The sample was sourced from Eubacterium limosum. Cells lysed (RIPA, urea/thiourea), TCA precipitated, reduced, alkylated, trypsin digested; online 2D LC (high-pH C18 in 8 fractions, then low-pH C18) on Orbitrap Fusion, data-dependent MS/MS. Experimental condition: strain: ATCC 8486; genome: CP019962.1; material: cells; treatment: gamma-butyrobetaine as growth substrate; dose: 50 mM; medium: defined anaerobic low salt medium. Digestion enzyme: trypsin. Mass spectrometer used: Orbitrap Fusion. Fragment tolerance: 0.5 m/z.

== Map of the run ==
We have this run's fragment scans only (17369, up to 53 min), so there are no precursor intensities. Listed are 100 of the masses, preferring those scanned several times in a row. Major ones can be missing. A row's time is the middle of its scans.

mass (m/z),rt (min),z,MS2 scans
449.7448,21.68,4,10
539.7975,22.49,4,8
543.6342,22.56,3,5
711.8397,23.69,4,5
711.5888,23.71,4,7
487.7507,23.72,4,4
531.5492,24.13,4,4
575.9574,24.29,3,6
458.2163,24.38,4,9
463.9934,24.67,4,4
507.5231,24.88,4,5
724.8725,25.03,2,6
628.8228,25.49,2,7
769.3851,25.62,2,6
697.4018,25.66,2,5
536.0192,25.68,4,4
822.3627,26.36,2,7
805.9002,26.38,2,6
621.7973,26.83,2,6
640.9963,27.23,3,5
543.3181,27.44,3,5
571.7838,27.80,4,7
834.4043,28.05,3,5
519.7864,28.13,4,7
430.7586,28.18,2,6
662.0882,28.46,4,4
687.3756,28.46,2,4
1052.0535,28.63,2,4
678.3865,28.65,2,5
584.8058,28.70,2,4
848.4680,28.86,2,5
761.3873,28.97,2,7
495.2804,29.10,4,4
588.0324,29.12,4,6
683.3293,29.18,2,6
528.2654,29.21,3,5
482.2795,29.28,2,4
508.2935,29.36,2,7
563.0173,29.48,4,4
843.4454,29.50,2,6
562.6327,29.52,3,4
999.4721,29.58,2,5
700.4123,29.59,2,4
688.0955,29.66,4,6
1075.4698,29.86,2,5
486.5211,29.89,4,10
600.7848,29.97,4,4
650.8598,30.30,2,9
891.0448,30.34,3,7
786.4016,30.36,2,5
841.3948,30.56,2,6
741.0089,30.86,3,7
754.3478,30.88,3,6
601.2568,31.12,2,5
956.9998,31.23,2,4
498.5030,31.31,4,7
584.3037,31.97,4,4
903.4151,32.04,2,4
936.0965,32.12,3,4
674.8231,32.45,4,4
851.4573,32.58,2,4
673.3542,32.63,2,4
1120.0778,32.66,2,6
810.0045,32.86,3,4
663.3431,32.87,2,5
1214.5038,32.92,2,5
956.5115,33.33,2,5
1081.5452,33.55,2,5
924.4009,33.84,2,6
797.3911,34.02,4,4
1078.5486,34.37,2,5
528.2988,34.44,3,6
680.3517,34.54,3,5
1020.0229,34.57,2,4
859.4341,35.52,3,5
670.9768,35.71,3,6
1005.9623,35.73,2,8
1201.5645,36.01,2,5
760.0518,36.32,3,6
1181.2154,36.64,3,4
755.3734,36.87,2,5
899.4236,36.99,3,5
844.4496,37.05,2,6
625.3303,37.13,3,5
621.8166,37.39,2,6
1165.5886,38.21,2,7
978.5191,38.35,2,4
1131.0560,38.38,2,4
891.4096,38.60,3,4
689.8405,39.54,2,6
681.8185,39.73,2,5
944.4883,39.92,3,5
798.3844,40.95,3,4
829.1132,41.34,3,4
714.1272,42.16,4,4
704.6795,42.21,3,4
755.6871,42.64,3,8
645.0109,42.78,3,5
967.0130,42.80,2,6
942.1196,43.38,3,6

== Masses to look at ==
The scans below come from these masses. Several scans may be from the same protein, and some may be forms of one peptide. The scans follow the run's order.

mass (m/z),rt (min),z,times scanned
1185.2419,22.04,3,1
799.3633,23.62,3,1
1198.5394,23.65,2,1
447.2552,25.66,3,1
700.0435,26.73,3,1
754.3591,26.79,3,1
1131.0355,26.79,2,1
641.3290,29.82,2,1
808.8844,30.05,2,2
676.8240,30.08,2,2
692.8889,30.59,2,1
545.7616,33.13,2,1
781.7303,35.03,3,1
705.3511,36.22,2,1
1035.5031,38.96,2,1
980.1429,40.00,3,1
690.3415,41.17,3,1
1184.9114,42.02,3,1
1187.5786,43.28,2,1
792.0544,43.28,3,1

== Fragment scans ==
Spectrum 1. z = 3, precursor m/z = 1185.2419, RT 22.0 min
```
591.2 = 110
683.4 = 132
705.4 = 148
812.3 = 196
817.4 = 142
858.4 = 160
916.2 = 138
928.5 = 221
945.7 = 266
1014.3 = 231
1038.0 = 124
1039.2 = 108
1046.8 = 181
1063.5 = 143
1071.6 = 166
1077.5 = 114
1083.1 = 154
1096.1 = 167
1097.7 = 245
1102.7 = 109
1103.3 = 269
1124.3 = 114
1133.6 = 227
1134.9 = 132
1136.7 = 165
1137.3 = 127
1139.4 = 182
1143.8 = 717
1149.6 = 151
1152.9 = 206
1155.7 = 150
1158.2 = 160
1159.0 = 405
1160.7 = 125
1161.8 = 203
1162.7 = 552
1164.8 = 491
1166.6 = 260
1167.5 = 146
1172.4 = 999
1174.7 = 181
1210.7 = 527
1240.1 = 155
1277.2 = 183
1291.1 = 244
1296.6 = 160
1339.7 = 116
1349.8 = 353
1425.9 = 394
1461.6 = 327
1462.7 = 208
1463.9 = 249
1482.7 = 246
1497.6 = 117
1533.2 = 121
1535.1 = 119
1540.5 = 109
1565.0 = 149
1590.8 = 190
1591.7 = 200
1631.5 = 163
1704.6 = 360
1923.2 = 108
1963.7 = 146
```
Ion assignments:
ion	m/z
y5	591.2
y7	817.4
y8	945.7
y10	1133.6
y12	1349.8
y21++	1139.4
b14	1461.6
b15	1590.8
b23++	1210.7
b27++	1425.9
b28++	1482.7
b29++	1533.2
b32++	1704.6
y8-NH3	928.5
y19++ or b20++	1046.8
b21++ or y20++	1103.3
Proposed peptides:
* EVPVTTGTETDFAIEISGDQ(+0.98)LTDGMQIITDIDK, 0.40
* EVPVTTGTETDFAIEISGDQLTDGMQIITDIDK selected as M+1, 0.25
* EVPVTTGTETDFAIEISGDQLTDGMQ(+0.98)IITDIDK, 0.15
Protein: YknX-like beta-barrel domain-containing protein (B2M23_15260, A0AAC9QW81)

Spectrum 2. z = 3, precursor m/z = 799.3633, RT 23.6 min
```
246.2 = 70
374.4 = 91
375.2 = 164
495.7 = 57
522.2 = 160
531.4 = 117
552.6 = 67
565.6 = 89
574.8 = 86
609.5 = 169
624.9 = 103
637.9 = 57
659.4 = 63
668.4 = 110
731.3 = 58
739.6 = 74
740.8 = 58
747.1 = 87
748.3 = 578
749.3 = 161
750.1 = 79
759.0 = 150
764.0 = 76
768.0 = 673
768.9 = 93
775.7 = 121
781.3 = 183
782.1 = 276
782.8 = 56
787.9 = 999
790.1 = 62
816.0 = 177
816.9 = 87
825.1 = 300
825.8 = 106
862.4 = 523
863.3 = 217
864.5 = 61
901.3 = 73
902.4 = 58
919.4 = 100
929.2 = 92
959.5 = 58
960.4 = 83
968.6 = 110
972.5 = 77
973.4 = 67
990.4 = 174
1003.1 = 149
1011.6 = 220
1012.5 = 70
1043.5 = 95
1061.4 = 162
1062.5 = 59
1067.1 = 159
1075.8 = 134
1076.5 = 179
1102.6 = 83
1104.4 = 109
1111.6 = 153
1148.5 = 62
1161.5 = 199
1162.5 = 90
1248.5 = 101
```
Ion assignments:
ion	m/z
y2	246.2
y3	375.2
y4	522.2
y6	748.3
y7	862.4
y9	1104.4
y10	1161.5
y11	1248.5
y11++	624.9
y12++	668.4
y14++	739.6
y16++	825.8
y20++	968.6
b11	919.4
b13	1061.4
b13++	531.4
b14	1148.5
b14++	574.8
b18++	768.0
b19++	825.1
b22++	1011.6
b24++	1111.6
y6-NH3	731.3
y12-H2O++	659.4
y20-H2O++	959.5
b11-H2O	901.3
b15-H2O++	609.5
b16-H2O++	637.9
b18-H2O++	759.0
b19-H2O++	816.0
b23-H2O++	1067.1
b24-H2O++	1102.6
y8 or b12	990.4
y6 iso1	749.3
y7 iso1	863.3
b13 iso1	1062.5
y10 iso1	1162.5
Proposed peptides:
* QSSASGTGATAAASSGNQNPEFEAR, 0.99
Protein: YknX-like beta-barrel domain-containing protein (B2M23_15260, A0AAC9QW81)

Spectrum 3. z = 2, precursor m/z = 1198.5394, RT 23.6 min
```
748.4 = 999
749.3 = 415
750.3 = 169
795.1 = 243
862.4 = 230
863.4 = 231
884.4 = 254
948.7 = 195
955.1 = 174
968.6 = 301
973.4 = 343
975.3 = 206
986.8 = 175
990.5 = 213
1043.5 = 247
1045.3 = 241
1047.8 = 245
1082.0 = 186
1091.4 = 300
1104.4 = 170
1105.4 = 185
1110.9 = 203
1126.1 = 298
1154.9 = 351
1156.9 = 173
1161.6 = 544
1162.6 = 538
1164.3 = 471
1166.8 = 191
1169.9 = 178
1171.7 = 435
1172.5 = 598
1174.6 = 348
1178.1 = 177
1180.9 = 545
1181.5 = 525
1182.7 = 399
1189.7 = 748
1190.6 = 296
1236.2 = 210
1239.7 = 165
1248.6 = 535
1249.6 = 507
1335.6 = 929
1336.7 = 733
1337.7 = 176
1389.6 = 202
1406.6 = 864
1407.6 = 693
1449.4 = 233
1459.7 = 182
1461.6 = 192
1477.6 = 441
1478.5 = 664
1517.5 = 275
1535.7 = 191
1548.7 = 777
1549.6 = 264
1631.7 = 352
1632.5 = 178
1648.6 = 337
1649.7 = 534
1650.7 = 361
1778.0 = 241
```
The same neutral mass as scan 2, in a different charge state and at about the same time. Recurring here: that scan's y6, y7, y9, y10, y11 and y20++.
Ion assignments:
ion	m/z
y6	748.4
y7	862.4
y9	1104.4
y10	1161.6
y11	1248.6
y12	1335.6
y13	1406.6
y14	1477.6
y15	1548.7
y16	1649.7
y20++	968.6
y23++	1091.4
b19	1648.6
b13-H2O	1043.5
b12-NH3 or y8-NH3	973.4
y8 or b12	990.5
b17-NH3 or y13-NH3	1389.6
p-H2O++	1189.7
y6 iso1	749.3
y11 iso1	1249.6
y12 iso1	1336.7
y13 iso1	1407.6
y15 iso1	1549.6
y16 iso1	1650.7
Proposed peptides:
* QSSASGTGATAAASSGNQNPEFEAR, 0.99
Protein: YknX-like beta-barrel domain-containing protein (B2M23_15260, A0AAC9QW81)

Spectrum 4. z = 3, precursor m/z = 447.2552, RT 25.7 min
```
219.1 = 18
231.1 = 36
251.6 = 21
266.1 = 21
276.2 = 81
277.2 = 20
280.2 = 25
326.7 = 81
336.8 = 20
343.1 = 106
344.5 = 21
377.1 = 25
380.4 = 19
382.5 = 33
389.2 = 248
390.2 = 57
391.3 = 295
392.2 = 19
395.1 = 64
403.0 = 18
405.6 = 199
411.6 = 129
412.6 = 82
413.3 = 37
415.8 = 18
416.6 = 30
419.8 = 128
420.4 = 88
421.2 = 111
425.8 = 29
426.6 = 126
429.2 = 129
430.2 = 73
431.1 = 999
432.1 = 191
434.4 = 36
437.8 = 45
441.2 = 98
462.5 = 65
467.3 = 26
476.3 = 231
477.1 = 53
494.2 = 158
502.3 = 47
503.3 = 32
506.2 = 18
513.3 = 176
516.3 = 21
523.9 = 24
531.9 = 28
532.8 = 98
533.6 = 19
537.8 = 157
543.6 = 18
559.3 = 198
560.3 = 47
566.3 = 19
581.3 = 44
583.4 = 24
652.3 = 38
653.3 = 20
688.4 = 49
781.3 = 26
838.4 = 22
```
Ion assignments:
ion	m/z
y2	276.2
y3	389.2
y4	502.3
y5	559.3
y6	688.4
y10++	537.8
b2	266.1
b4	434.4
b5	581.3
b6	652.3
b6++	326.7
b7	781.3
b7++	391.3
b8	838.4
b8++	419.8
b9++	476.3
b10++	532.8
b11++	583.4
p-H2O+++	441.2
y3 iso1	390.2
y5 iso1	560.3
b6 iso1	653.3
Proposed peptides:
* KHPAFAEGILTR, 0.99
Protein: Patatin family protein (B2M23_00615, A0AAC9QR41)

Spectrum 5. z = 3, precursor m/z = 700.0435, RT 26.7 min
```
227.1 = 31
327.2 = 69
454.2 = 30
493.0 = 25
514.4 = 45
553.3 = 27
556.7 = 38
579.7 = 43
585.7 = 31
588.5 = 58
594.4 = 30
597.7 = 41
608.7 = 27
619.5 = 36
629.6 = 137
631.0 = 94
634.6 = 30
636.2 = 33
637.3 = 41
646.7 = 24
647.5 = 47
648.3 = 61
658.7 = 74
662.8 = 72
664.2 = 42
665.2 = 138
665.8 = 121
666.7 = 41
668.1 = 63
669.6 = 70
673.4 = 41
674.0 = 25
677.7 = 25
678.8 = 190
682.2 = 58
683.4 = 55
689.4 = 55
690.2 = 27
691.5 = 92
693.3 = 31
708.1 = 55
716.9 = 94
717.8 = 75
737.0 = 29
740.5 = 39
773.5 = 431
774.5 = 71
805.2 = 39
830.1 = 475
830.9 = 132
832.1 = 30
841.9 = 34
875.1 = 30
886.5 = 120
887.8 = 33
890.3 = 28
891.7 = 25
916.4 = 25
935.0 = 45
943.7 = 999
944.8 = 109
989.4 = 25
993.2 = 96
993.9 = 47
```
Ion assignments:
ion	m/z
y12++	716.9
y13++	773.5
y14++	830.1
y15++	886.5
y16++	943.7
y16+++	629.6
y17++	993.2
b3	327.2
Proposed peptides:
* IVNILLEEQADKADENKR, 0.90
Protein: Histidine--tRNA ligase (hisS, A0ABT5USL3)

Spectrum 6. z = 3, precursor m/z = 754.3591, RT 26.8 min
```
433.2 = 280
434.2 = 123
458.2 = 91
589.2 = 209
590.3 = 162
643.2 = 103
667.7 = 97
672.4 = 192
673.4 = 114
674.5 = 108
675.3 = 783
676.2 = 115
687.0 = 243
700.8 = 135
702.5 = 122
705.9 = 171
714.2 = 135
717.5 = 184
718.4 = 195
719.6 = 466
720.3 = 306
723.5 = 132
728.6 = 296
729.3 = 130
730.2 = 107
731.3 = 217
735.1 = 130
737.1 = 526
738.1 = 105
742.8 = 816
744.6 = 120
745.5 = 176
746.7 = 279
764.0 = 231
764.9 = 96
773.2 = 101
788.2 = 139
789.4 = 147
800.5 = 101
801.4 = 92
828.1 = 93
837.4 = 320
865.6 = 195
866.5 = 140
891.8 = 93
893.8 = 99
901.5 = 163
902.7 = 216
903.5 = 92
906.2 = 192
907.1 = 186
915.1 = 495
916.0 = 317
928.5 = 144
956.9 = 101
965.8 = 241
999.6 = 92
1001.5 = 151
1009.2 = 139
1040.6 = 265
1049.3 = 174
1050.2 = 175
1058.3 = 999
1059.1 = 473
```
Ion assignments:
ion	m/z
y4	433.2
y6	589.2
y7	717.5
y8	788.2
b5	458.2
b7	672.4
b8	800.5
b9	928.5
b10	999.6
b13++	643.2
b14++	687.0
b15++	737.1
b16++	773.2
b18++	865.6
b19++	915.1
b20++	965.8
b22++	1058.3
Proposed peptides:
* VGDSVTLQQAGDNSTAQGVTNAQ, 0.90
Protein: YknX-like beta-barrel domain-containing protein (B2M23_15260, A0AAC9QW81)

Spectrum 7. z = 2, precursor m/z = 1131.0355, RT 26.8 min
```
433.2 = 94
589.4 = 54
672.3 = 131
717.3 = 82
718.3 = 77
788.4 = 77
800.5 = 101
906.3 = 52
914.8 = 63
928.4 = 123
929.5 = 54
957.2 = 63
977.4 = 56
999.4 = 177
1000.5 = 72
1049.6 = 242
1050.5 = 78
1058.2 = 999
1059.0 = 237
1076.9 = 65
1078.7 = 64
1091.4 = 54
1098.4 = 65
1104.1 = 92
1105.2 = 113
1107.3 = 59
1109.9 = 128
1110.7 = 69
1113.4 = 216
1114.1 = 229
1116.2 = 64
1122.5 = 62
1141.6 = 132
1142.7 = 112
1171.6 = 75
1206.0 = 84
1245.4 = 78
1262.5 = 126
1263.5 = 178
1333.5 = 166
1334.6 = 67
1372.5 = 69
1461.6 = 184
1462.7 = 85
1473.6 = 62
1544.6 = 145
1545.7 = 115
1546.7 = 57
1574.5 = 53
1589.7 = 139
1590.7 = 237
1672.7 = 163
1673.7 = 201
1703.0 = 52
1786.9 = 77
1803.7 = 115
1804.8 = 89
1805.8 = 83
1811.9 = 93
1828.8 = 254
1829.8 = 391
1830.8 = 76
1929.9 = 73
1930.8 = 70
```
Same neutral mass as scan 6, at another charge and at about the same time. The peaks in common include scan 6's b7, b8, b9, b10, y4, y6, y7 and y8.
Ion assignments:
ion	m/z
y4	433.2
y6	589.4
y7	717.3
y8	788.4
y13	1262.5
y14	1333.5
y15	1461.6
y16	1589.7
y18	1803.7
b7	672.3
b8	800.5
b9	928.4
b10	999.4
b12	1171.6
b14	1372.5
b15	1473.6
b16	1544.6
b17	1672.7
b19	1828.8
b20	1929.9
y13-NH3	1245.4
b9 iso1	929.5
b10 iso1	1000.5
y14 iso1	1334.6
y15 iso1	1462.7
b16 iso1	1545.7
b17 iso1	1673.7
y18 iso1	1804.8
b20 iso1	1930.8
Proposed peptides:
* VGDSVTLQQAGDNSTAQGVTNAQ, 0.99
Protein: YknX-like beta-barrel domain-containing protein (B2M23_15260, A0AAC9QW81)

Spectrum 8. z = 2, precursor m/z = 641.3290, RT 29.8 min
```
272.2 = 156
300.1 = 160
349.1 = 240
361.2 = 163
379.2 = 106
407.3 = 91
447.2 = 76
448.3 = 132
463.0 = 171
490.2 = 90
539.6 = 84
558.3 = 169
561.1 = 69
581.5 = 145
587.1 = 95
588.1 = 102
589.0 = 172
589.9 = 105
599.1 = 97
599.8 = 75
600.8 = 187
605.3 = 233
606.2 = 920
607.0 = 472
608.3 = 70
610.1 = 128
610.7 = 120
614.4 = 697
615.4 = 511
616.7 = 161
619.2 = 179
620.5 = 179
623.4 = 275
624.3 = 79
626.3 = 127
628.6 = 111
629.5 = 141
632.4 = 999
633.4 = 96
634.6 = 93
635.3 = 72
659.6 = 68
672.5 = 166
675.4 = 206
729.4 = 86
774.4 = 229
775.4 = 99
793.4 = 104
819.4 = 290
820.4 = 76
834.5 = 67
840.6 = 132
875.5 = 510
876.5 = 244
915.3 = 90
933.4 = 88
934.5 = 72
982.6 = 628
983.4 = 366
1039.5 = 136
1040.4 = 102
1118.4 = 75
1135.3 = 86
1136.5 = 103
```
Ion assignments:
ion	m/z
y3	349.1
y4	448.3
y6	675.4
y7	774.4
y8	875.5
y11++	606.2
b8	834.5
b9	933.4
b5-H2O	490.2
b11-NH3	1118.4
a4	379.2
p-H2O++	632.4
y7 iso1	775.4
y8 iso1	876.5
Proposed peptides:
* ADGYTVNLVAMK, 0.99
Protein: Histidine--tRNA ligase (hisS, A0ABT5USL3)

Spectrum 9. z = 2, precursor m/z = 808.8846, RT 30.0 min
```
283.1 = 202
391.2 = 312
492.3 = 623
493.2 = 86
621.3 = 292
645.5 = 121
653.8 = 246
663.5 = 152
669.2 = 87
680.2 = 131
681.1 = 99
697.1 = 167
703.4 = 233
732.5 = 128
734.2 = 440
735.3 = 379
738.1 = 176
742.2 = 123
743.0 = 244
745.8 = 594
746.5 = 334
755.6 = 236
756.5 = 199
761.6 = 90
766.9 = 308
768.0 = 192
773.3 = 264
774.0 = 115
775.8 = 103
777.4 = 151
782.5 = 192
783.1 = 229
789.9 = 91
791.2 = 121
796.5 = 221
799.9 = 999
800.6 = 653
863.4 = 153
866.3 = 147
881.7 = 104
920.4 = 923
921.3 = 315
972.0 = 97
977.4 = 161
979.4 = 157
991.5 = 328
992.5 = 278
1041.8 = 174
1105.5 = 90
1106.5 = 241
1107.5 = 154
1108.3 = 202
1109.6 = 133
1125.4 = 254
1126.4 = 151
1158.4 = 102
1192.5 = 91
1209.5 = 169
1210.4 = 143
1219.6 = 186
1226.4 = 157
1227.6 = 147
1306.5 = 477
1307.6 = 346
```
Ion assignments:
ion	m/z
y3	391.2
y4	492.3
y5	621.3
y6	734.2
y7	863.4
y8	920.4
y9	991.5
y10	1105.5
y11	1219.6
y12	1306.5
y12++	653.8
b6	697.1
b10	1125.4
b11	1226.4
b6-NH3	680.2
b8-NH3	866.3
b9-NH3	979.4
b11-NH3	1209.5
a2	283.1
a6	669.2
p-H2O++	799.9
y4 iso1	493.2
y8 iso1	921.3
b10 iso1	1126.4
b11-NH3 iso1	1210.4
b11 iso1	1227.6
y12 iso1	1307.6
Proposed peptides:
* FYSNNAGELETPFK, 0.99
Protein: Histidine--tRNA ligase (hisS, A0ABT5USL3)

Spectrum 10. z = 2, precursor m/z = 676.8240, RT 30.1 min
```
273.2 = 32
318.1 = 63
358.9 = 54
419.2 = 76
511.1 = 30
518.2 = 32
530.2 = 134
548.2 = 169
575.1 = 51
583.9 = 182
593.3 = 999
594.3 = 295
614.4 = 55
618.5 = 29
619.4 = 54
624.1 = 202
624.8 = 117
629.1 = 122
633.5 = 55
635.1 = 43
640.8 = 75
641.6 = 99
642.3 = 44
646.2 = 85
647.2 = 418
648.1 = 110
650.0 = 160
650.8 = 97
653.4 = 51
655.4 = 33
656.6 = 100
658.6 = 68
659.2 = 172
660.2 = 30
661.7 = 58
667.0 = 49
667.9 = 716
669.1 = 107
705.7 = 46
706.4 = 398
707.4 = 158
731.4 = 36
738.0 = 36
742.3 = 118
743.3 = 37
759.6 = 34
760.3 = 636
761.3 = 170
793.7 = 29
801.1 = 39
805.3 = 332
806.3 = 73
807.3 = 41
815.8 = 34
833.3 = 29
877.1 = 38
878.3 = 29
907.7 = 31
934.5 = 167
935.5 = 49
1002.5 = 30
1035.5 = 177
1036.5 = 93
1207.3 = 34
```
Ion assignments:
ion	m/z
y5	593.3
y6	706.4
y7	805.3
y8	934.5
y9	1035.5
y9++	518.2
y10++	583.9
b3	318.1
b4	419.2
b5	548.2
b6	647.2
b7	760.3
b5-H2O	530.2
b7-H2O	742.3
b9-H2O	1002.5
p-H2O++	667.9
y5 iso1	594.3
b6 iso1	648.1
y6 iso1	707.4
b7-H2O iso1	743.3
b7 iso1	761.3
y7 iso1	806.3
y8 iso1	935.5
y9 iso1	1036.5
Proposed peptides:
* DAMTEVIPYADK, 0.99
Protein: Histidine--tRNA ligase (hisS, A0ABT5USL3)

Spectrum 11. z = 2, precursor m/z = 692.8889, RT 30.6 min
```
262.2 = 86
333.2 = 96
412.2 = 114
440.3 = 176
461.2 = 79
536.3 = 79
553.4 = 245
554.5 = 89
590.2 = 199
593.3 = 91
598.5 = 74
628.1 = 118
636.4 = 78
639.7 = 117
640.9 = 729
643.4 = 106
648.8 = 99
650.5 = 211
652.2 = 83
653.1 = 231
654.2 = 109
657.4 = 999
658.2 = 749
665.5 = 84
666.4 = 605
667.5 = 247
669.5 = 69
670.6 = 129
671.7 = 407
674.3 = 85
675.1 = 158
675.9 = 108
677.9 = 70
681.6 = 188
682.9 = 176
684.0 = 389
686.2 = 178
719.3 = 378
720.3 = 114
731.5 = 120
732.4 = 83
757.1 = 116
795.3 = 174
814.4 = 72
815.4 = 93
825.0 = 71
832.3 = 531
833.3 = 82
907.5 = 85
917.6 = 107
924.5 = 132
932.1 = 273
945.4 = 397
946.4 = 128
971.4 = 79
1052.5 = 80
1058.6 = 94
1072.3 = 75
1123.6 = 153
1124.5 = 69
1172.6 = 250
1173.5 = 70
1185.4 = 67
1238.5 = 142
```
Ion assignments:
ion	m/z
y2	262.2
y3	333.2
y4	461.2
y5	590.2
y6	719.3
y7	832.3
y8	945.4
y9	1058.6
y10	1172.6
y11++	636.4
b4	440.3
b5	553.4
b6	666.4
b7	795.3
b8	924.5
b9	1052.5
b10	1123.6
y7-H2O	814.4
b5-NH3	536.3
b8-NH3	907.5
a4	412.2
p-H2O++	684.0
b5 iso1	554.5
b6 iso1	667.5
y6 iso1	720.3
y7 iso1	833.3
y8 iso1	946.4
b10 iso1	1124.5
y10 iso1	1173.5
Proposed peptides:
* IVNILLEEQADK, 0.99
Protein: Histidine--tRNA ligase (hisS, A0ABT5USL3)

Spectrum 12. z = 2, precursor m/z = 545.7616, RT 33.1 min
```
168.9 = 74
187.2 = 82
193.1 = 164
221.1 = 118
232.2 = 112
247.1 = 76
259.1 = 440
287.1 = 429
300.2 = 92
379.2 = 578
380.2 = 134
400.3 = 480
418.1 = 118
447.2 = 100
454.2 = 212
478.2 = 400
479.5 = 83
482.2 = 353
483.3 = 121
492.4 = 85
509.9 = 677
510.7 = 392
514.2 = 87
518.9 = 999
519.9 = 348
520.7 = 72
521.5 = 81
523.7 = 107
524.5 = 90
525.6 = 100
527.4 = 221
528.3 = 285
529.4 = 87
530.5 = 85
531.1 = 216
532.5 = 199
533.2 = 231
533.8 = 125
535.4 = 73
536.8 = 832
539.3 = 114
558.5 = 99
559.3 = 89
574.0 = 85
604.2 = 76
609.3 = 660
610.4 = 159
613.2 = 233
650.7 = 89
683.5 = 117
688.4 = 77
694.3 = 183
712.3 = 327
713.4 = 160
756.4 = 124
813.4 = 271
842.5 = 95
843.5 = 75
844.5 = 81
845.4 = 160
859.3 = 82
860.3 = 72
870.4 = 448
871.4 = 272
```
Ion assignments:
ion	m/z
y2	232.2
y3	379.2
y4	478.2
y5	609.3
y6	756.4
y7	813.4
y8	870.4
b2	221.1
b5	482.2
b6	613.2
b7	712.3
b8	859.3
b7-H2O	694.3
a2	193.1
p-H2O++	536.8
y3 iso1	380.2
b5 iso1	483.3
y5 iso1	610.4
b7 iso1	713.4
y8 iso1	871.4
Proposed peptides:
* GYGGFMVFGR, 0.99
Protein: Histidine--tRNA ligase (hisS, A0ABT5USL3)

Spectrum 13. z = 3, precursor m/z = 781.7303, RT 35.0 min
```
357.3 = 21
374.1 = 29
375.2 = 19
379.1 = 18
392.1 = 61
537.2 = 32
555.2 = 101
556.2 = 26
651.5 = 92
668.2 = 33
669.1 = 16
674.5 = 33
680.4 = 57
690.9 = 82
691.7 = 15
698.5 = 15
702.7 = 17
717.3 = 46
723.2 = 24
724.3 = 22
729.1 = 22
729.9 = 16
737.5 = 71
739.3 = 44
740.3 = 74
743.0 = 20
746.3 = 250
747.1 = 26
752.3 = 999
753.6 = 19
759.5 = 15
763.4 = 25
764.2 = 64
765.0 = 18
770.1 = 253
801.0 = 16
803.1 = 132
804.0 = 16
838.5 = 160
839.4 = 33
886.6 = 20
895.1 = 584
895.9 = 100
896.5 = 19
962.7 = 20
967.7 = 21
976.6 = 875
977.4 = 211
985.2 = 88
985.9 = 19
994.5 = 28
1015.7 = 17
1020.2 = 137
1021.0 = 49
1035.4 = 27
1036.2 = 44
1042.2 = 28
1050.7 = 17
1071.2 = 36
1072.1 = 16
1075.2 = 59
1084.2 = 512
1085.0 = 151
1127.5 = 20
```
Ion assignments:
ion	m/z
y4	392.1
y5	555.2
y6	668.2
y7	739.3
b3	357.3
b13++	746.3
b14++	803.1
b15++	838.5
b16++	895.1
b17++	976.6
b17+++	651.5
b18++	1020.2
b19++	1084.2
b20+++	752.3
y4-H2O	374.1
y5-H2O	537.2
y18-H2O++	985.2
y5 iso1	556.2
y6 iso1	669.1
Proposed peptides:
* DKLPEDVTLDHLDIALYSQSA, 0.99
Protein: Fur family transcriptional regulator (B2M23_10235, A0A0U3G785)

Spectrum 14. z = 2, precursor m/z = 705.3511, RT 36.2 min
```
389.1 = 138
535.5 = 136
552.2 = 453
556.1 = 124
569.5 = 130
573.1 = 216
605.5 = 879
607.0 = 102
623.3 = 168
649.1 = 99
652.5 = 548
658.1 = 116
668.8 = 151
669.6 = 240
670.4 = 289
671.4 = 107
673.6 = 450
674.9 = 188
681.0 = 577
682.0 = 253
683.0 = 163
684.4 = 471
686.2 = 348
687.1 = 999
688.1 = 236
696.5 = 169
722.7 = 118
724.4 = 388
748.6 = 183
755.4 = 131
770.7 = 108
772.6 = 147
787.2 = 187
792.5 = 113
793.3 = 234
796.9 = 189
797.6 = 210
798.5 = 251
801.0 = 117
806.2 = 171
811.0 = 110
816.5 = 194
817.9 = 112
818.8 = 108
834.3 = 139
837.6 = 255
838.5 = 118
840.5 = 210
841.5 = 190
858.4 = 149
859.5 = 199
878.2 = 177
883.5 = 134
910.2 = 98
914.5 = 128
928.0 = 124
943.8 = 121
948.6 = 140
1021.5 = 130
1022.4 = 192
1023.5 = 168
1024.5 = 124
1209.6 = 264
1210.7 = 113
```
Ion assignments:
ion	m/z
y3	389.1
y4	552.2
y5	623.3
y6	724.4
y9	1023.5
y10	1209.6
y10++	605.5
b5	573.1
b6	686.2
b7	787.2
b8	858.4
b9	1021.5
p-H2O++	696.5
y9 iso1	1024.5
y10 iso1	1210.7
Proposed peptides:
* AEWDALTAYLEK, 0.99
Protein: Patatin family protein (B2M23_00615, A0AAC9QR41)

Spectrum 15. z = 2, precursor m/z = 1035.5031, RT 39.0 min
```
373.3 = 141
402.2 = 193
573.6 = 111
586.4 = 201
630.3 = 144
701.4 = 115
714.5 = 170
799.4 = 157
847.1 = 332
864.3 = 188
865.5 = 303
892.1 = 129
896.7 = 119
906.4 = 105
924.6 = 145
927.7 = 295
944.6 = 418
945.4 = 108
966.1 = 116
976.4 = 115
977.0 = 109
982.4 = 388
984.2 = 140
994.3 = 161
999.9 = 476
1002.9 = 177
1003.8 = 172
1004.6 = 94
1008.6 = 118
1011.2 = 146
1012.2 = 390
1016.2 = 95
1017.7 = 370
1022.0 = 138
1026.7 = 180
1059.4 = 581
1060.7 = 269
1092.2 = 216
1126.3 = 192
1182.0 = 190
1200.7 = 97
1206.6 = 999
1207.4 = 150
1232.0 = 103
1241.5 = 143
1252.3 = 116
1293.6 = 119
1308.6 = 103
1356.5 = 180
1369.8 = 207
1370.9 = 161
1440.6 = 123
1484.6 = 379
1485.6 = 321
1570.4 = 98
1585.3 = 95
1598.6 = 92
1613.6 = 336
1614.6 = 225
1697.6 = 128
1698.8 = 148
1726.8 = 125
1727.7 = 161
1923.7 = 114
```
Ion assignments:
ion	m/z
y3	373.3
y6	714.5
y8	944.6
y9	1059.4
y10	1206.6
y11	1369.8
y12	1484.6
y13	1613.6
y14	1726.8
b5	586.4
b6	701.4
b7	864.3
b8	1011.2
b9	1126.3
b10	1241.5
b11	1356.5
b13	1598.6
b14	1697.6
b16	1923.7
b7-NH3	847.1
b8-NH3	994.3
p-H2O++	1026.7
y8 iso1	945.4
y10 iso1	1207.4
y11 iso1	1370.9
y12 iso1	1485.6
y13 iso1	1614.6
y14 iso1	1727.7
Proposed peptides:
* TNQIEDYFDN(+0.98)DLEVLLK, 0.98
Protein: Fur family transcriptional regulator (B2M23_10235, A0A0U3G785)

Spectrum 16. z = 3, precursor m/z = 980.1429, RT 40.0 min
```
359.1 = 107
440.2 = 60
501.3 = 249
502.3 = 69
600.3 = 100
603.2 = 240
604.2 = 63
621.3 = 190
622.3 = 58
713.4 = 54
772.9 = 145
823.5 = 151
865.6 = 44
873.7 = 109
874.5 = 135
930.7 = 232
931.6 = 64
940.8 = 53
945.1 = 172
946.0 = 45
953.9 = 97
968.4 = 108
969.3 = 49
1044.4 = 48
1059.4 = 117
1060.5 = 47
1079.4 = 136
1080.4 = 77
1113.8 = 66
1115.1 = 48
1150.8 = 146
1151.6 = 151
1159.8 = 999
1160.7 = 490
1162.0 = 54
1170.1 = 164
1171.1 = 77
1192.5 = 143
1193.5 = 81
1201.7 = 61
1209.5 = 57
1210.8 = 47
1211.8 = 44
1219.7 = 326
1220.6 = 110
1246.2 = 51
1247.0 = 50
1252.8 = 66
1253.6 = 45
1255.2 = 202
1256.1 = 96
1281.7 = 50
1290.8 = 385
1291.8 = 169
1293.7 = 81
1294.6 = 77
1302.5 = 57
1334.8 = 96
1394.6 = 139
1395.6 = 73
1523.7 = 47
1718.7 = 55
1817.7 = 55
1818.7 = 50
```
Ion assignments:
ion	m/z
y3	359.1
y5	501.3
y6	600.3
y7	713.4
y10	1059.4
y12	1302.5
y15++	772.9
y16++	823.5
y17++	873.7
y18++	930.7
y22++	1159.8
y23++	1209.5
y24++	1252.8
b6	621.3
b10	1079.4
b11	1192.5
b12	1293.7
b13	1394.6
b22++	1170.1
b23++	1219.7
b24++	1255.2
b25++	1290.8
b6-H2O	603.2
b24-H2O++	1246.2
b25-H2O++	1281.7
y5 iso1	502.3
b6 iso1	622.3
y10 iso1	1060.5
b10 iso1	1080.4
b11 iso1	1193.5
b12 iso1	1294.6
b13 iso1	1395.6
Proposed peptides:
* N(+0.98)GVYSVPFDVLTTGANNESC(+57.02)VLVAADPK, 0.90
Protein: YknX-like beta-barrel domain-containing protein (B2M23_15260, A0AAC9QW81)

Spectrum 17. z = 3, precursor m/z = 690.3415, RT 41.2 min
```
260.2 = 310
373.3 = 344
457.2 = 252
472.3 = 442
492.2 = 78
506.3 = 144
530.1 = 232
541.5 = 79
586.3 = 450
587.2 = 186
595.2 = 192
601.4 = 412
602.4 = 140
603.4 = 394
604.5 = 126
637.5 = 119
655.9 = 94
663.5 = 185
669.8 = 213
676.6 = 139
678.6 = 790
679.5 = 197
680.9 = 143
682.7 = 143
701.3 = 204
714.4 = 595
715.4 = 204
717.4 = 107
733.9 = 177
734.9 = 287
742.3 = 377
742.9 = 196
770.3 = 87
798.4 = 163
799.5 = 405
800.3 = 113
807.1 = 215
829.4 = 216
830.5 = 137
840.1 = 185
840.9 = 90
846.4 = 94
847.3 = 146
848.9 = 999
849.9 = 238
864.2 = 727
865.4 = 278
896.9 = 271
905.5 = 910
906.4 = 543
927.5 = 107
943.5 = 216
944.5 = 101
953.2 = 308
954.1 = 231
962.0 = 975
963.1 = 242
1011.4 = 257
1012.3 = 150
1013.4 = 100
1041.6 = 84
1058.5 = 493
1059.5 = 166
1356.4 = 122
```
Compared with scan 15, the neutral mass is about 0.99 Da lighter. Recurring here: scan 15's b5, b6, b7, b8, y3 and y6.
Ion assignments:
ion	m/z
y2	260.2
y3	373.3
y4	472.3
y5	601.4
y6	714.4
y7	829.4
y8	943.5
y9	1058.5
y9++	530.1
y10++	603.4
y12++	742.3
y13++	807.1
y15++	927.5
b4	457.2
b5	586.3
b6	701.3
b7	864.2
b8	1011.4
b8++	506.3
b11++	678.6
b12++	734.9
b13++	799.5
b14++	848.9
b15++	905.5
b16++	962.0
b7-H2O	846.4
b7-NH3	847.3
b16-H2O++	953.2
b5 iso1	587.2
y5 iso1	602.4
y6 iso1	715.4
y7 iso1	830.5
b7 iso1	865.4
y8 iso1	944.5
b8 iso1	1012.3
y9 iso1	1059.5
Proposed peptides:
* TNQIEDYFDNDLEVLLK, 0.99
Protein: Fur family transcriptional regulator (B2M23_10235, A0A0U3G785)

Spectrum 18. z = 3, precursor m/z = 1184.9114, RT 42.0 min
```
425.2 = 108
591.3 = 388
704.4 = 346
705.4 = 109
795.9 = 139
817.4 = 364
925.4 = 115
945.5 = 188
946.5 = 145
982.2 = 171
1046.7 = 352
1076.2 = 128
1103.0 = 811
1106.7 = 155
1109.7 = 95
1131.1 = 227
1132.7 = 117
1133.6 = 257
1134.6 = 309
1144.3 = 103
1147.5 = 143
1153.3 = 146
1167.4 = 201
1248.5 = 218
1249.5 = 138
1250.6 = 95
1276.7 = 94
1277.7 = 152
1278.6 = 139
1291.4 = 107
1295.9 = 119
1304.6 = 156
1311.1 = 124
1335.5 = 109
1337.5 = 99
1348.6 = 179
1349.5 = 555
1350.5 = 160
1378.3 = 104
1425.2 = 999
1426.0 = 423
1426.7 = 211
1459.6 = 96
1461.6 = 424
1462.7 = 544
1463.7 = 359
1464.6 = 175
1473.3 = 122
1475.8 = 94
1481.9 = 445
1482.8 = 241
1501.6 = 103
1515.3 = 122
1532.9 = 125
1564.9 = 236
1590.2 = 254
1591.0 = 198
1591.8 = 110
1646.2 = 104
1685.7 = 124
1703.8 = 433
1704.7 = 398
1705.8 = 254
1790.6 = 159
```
Ion assignments:
ion	m/z
y5	591.3
y6	704.4
y7	817.4
y8	945.5
y10	1133.6
y11	1248.5
y12	1349.5
y13	1462.7
y15	1705.8
y17++	925.4
y19++	1046.7
y29++	1564.9
b4	425.2
b12	1277.7
b13	1348.6
b14	1461.6
b22++	1153.3
b25++	1304.6
b27++	1425.2
b28++	1481.9
b30++	1590.2
b31++	1646.2
y24-H2O++	1311.1
y14++ or b15++	795.9
y18++ or b19++	982.2
y20++ or b21++	1103.0
b16 or b32++	1703.8
y6 iso1	705.4
y8 iso1	946.5
y11 iso1	1249.5
b12 iso1	1278.6
y12 iso1	1350.5
Proposed peptides:
* EVPVTTGTETDFAIEISGDQLTDGMQIITDIDK, 0.99
Protein: YknX-like beta-barrel domain-containing protein (B2M23_15260, A0AAC9QW81)

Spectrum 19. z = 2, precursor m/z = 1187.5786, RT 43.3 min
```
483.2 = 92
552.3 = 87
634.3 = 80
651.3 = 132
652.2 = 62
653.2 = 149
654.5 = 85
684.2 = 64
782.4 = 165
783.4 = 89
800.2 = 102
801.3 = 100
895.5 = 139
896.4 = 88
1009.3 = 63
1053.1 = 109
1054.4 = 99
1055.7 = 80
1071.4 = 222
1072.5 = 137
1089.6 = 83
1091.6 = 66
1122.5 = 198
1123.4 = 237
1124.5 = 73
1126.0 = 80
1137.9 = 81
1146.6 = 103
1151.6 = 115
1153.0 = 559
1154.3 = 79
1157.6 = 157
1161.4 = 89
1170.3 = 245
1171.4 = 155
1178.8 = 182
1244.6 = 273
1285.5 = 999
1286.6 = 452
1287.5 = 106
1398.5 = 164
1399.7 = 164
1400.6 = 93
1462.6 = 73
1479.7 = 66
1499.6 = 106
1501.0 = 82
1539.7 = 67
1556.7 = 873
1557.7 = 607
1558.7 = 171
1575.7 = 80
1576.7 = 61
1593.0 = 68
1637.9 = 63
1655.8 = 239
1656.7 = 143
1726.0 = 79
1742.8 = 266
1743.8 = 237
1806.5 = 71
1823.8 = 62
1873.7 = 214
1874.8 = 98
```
Ion assignments:
ion	m/z
y4	552.3
y5	653.2
y6	782.4
y7	895.5
y9	1122.5
y10	1285.5
y11	1398.5
y12	1499.6
y13	1556.7
y14	1655.8
y15	1742.8
y16	1873.7
b11	1089.6
b14	1479.7
y10-H2O++	634.3
y13-NH3	1539.7
y14-H2O	1637.9
b5-H2O	483.2
b8-H2O	800.2
b11-H2O	1071.4
b14-NH3	1462.6
b15-NH3	1575.7
p-H2O++	1178.8
y6 iso1	783.4
y7 iso1	896.4
y10 iso1	1286.6
y13 iso1	1557.7
b15-NH3 iso1	1576.7
y14 iso1	1656.7
y15 iso1	1743.8
y16 iso1	1874.8
Proposed peptides:
* NEGSIMSVGTIYNILETFEEK, 0.99
Protein: Fur family transcriptional regulator (B2M23_10235, A0A0U3G785)

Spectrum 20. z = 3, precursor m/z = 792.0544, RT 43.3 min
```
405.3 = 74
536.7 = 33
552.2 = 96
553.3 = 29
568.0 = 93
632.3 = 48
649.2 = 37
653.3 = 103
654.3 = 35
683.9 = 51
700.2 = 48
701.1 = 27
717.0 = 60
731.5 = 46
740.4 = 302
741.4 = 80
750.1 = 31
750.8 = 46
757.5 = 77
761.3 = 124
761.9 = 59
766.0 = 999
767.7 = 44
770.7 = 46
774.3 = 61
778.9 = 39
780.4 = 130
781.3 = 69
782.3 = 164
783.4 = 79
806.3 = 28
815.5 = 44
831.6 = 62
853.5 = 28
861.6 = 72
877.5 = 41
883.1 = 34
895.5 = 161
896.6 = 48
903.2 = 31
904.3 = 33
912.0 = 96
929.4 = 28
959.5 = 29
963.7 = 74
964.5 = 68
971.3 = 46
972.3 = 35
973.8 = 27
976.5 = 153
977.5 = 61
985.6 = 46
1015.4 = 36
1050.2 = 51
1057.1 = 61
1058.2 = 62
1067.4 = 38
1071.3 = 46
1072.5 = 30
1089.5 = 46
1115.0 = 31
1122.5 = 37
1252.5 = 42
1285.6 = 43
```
Same neutral mass as scan 19, in a different charge state and at about the same time. Recurring here: scan 19's b11, y4, y5, y6, y7 and y10.
Ion assignments:
ion	m/z
y3	405.3
y4	552.2
y5	653.3
y6	782.3
y7	895.5
y10	1285.6
y13++	778.9
b6	632.3
b10	976.5
b11	1089.5
b12	1252.5
b14++	740.4
b17++	912.0
y7-H2O	877.5
y4 iso1	553.3
y5 iso1	654.3
y6 iso1	783.4
y7 iso1	896.6
b10 iso1	977.5
Proposed peptides:
* NEGSIMSVGTIYNILETFEEK, 0.99
Protein: Fur family transcriptional regulator (B2M23_10235, A0A0U3G785)

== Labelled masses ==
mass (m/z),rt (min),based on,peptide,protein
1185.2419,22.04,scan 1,EVPVTTGTETDFAIEISGDQ(+0.98)LTDGMQIITDIDK (modification uncertain),YknX-like beta-barrel domain-containing protein (A0AAC9QW81)
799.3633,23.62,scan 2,QSSASGTGATAAASSGNQNPEFEAR,YknX-like beta-barrel domain-containing protein (A0AAC9QW81)
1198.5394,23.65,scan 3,QSSASGTGATAAASSGNQNPEFEAR,YknX-like beta-barrel domain-containing protein (A0AAC9QW81)
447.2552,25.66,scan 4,KHPAFAEGILTR,Patatin family protein (A0AAC9QR41)
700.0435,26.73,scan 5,IVNILLEEQADKADENKR,hisS
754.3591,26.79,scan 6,VGDSVTLQQAGDNSTAQGVTNAQ,YknX-like beta-barrel domain-containing protein (A0AAC9QW81)
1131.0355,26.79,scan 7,VGDSVTLQQAGDNSTAQGVTNAQ,YknX-like beta-barrel domain-containing protein (A0AAC9QW81)
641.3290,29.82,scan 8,ADGYTVNLVAMK,hisS
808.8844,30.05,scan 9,FYSNNAGELETPFK,hisS
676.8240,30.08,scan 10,DAMTEVIPYADK,hisS
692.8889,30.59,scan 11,IVNILLEEQADK,hisS
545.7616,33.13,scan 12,GYGGFMVFGR,hisS
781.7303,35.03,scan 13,DKLPEDVTLDHLDIALYSQSA,Fur family transcriptional regulator (A0A0U3G785)
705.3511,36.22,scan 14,AEWDALTAYLEK,Patatin family protein (A0AAC9QR41)
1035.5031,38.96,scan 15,TNQIEDYFDN(+0.98)DLEVLLK,Fur family transcriptional regulator (A0A0U3G785)
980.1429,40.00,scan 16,N(+0.98)GVYSVPFDVLTTGANNESC(+57.02)VLVAADPK,YknX-like beta-barrel domain-containing protein (A0AAC9QW81)
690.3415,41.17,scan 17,TNQIEDYFDNDLEVLLK,Fur family transcriptional regulator (A0A0U3G785)
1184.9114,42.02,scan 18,EVPVTTGTETDFAIEISGDQLTDGMQIITDIDK,YknX-like beta-barrel domain-containing protein (A0AAC9QW81)
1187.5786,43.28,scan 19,NEGSIMSVGTIYNILETFEEK,Fur family transcriptional regulator (A0A0U3G785)
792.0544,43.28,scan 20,NEGSIMSVGTIYNILETFEEK,Fur family transcriptional regulator (A0A0U3G785)

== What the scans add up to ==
- Scans 1, 2, 3, 6, 7, 16 and 18: 4 peptides of YknX-like beta-barrel domain-containing protein (B2M23_15260, A0AAC9QW81). These scans cover residues 182-206, 232-259, 267-299 and 302-324 of its 324 residues.
- Scans 4 and 14: 2 peptides of Patatin family protein (B2M23_00615, A0AAC9QR41). These scans cover residues 207-218 and 272-283 of its 283 residues.
- Scans 5, 8, 9, 10, 11 and 12: 6 peptides of Histidine--tRNA ligase (hisS, A0ABT5USL3). These scans cover residues 103-116, 332-349, 359-370, 373-384 and 398-407 of its 414 residues.
- Scans 13, 15, 17, 19 and 20: 3 peptides of Fur family transcriptional regulator (B2M23_10235, A0A0U3G785). These scans cover residues 48-68, 98-114 and 119-139 of its 139 residues.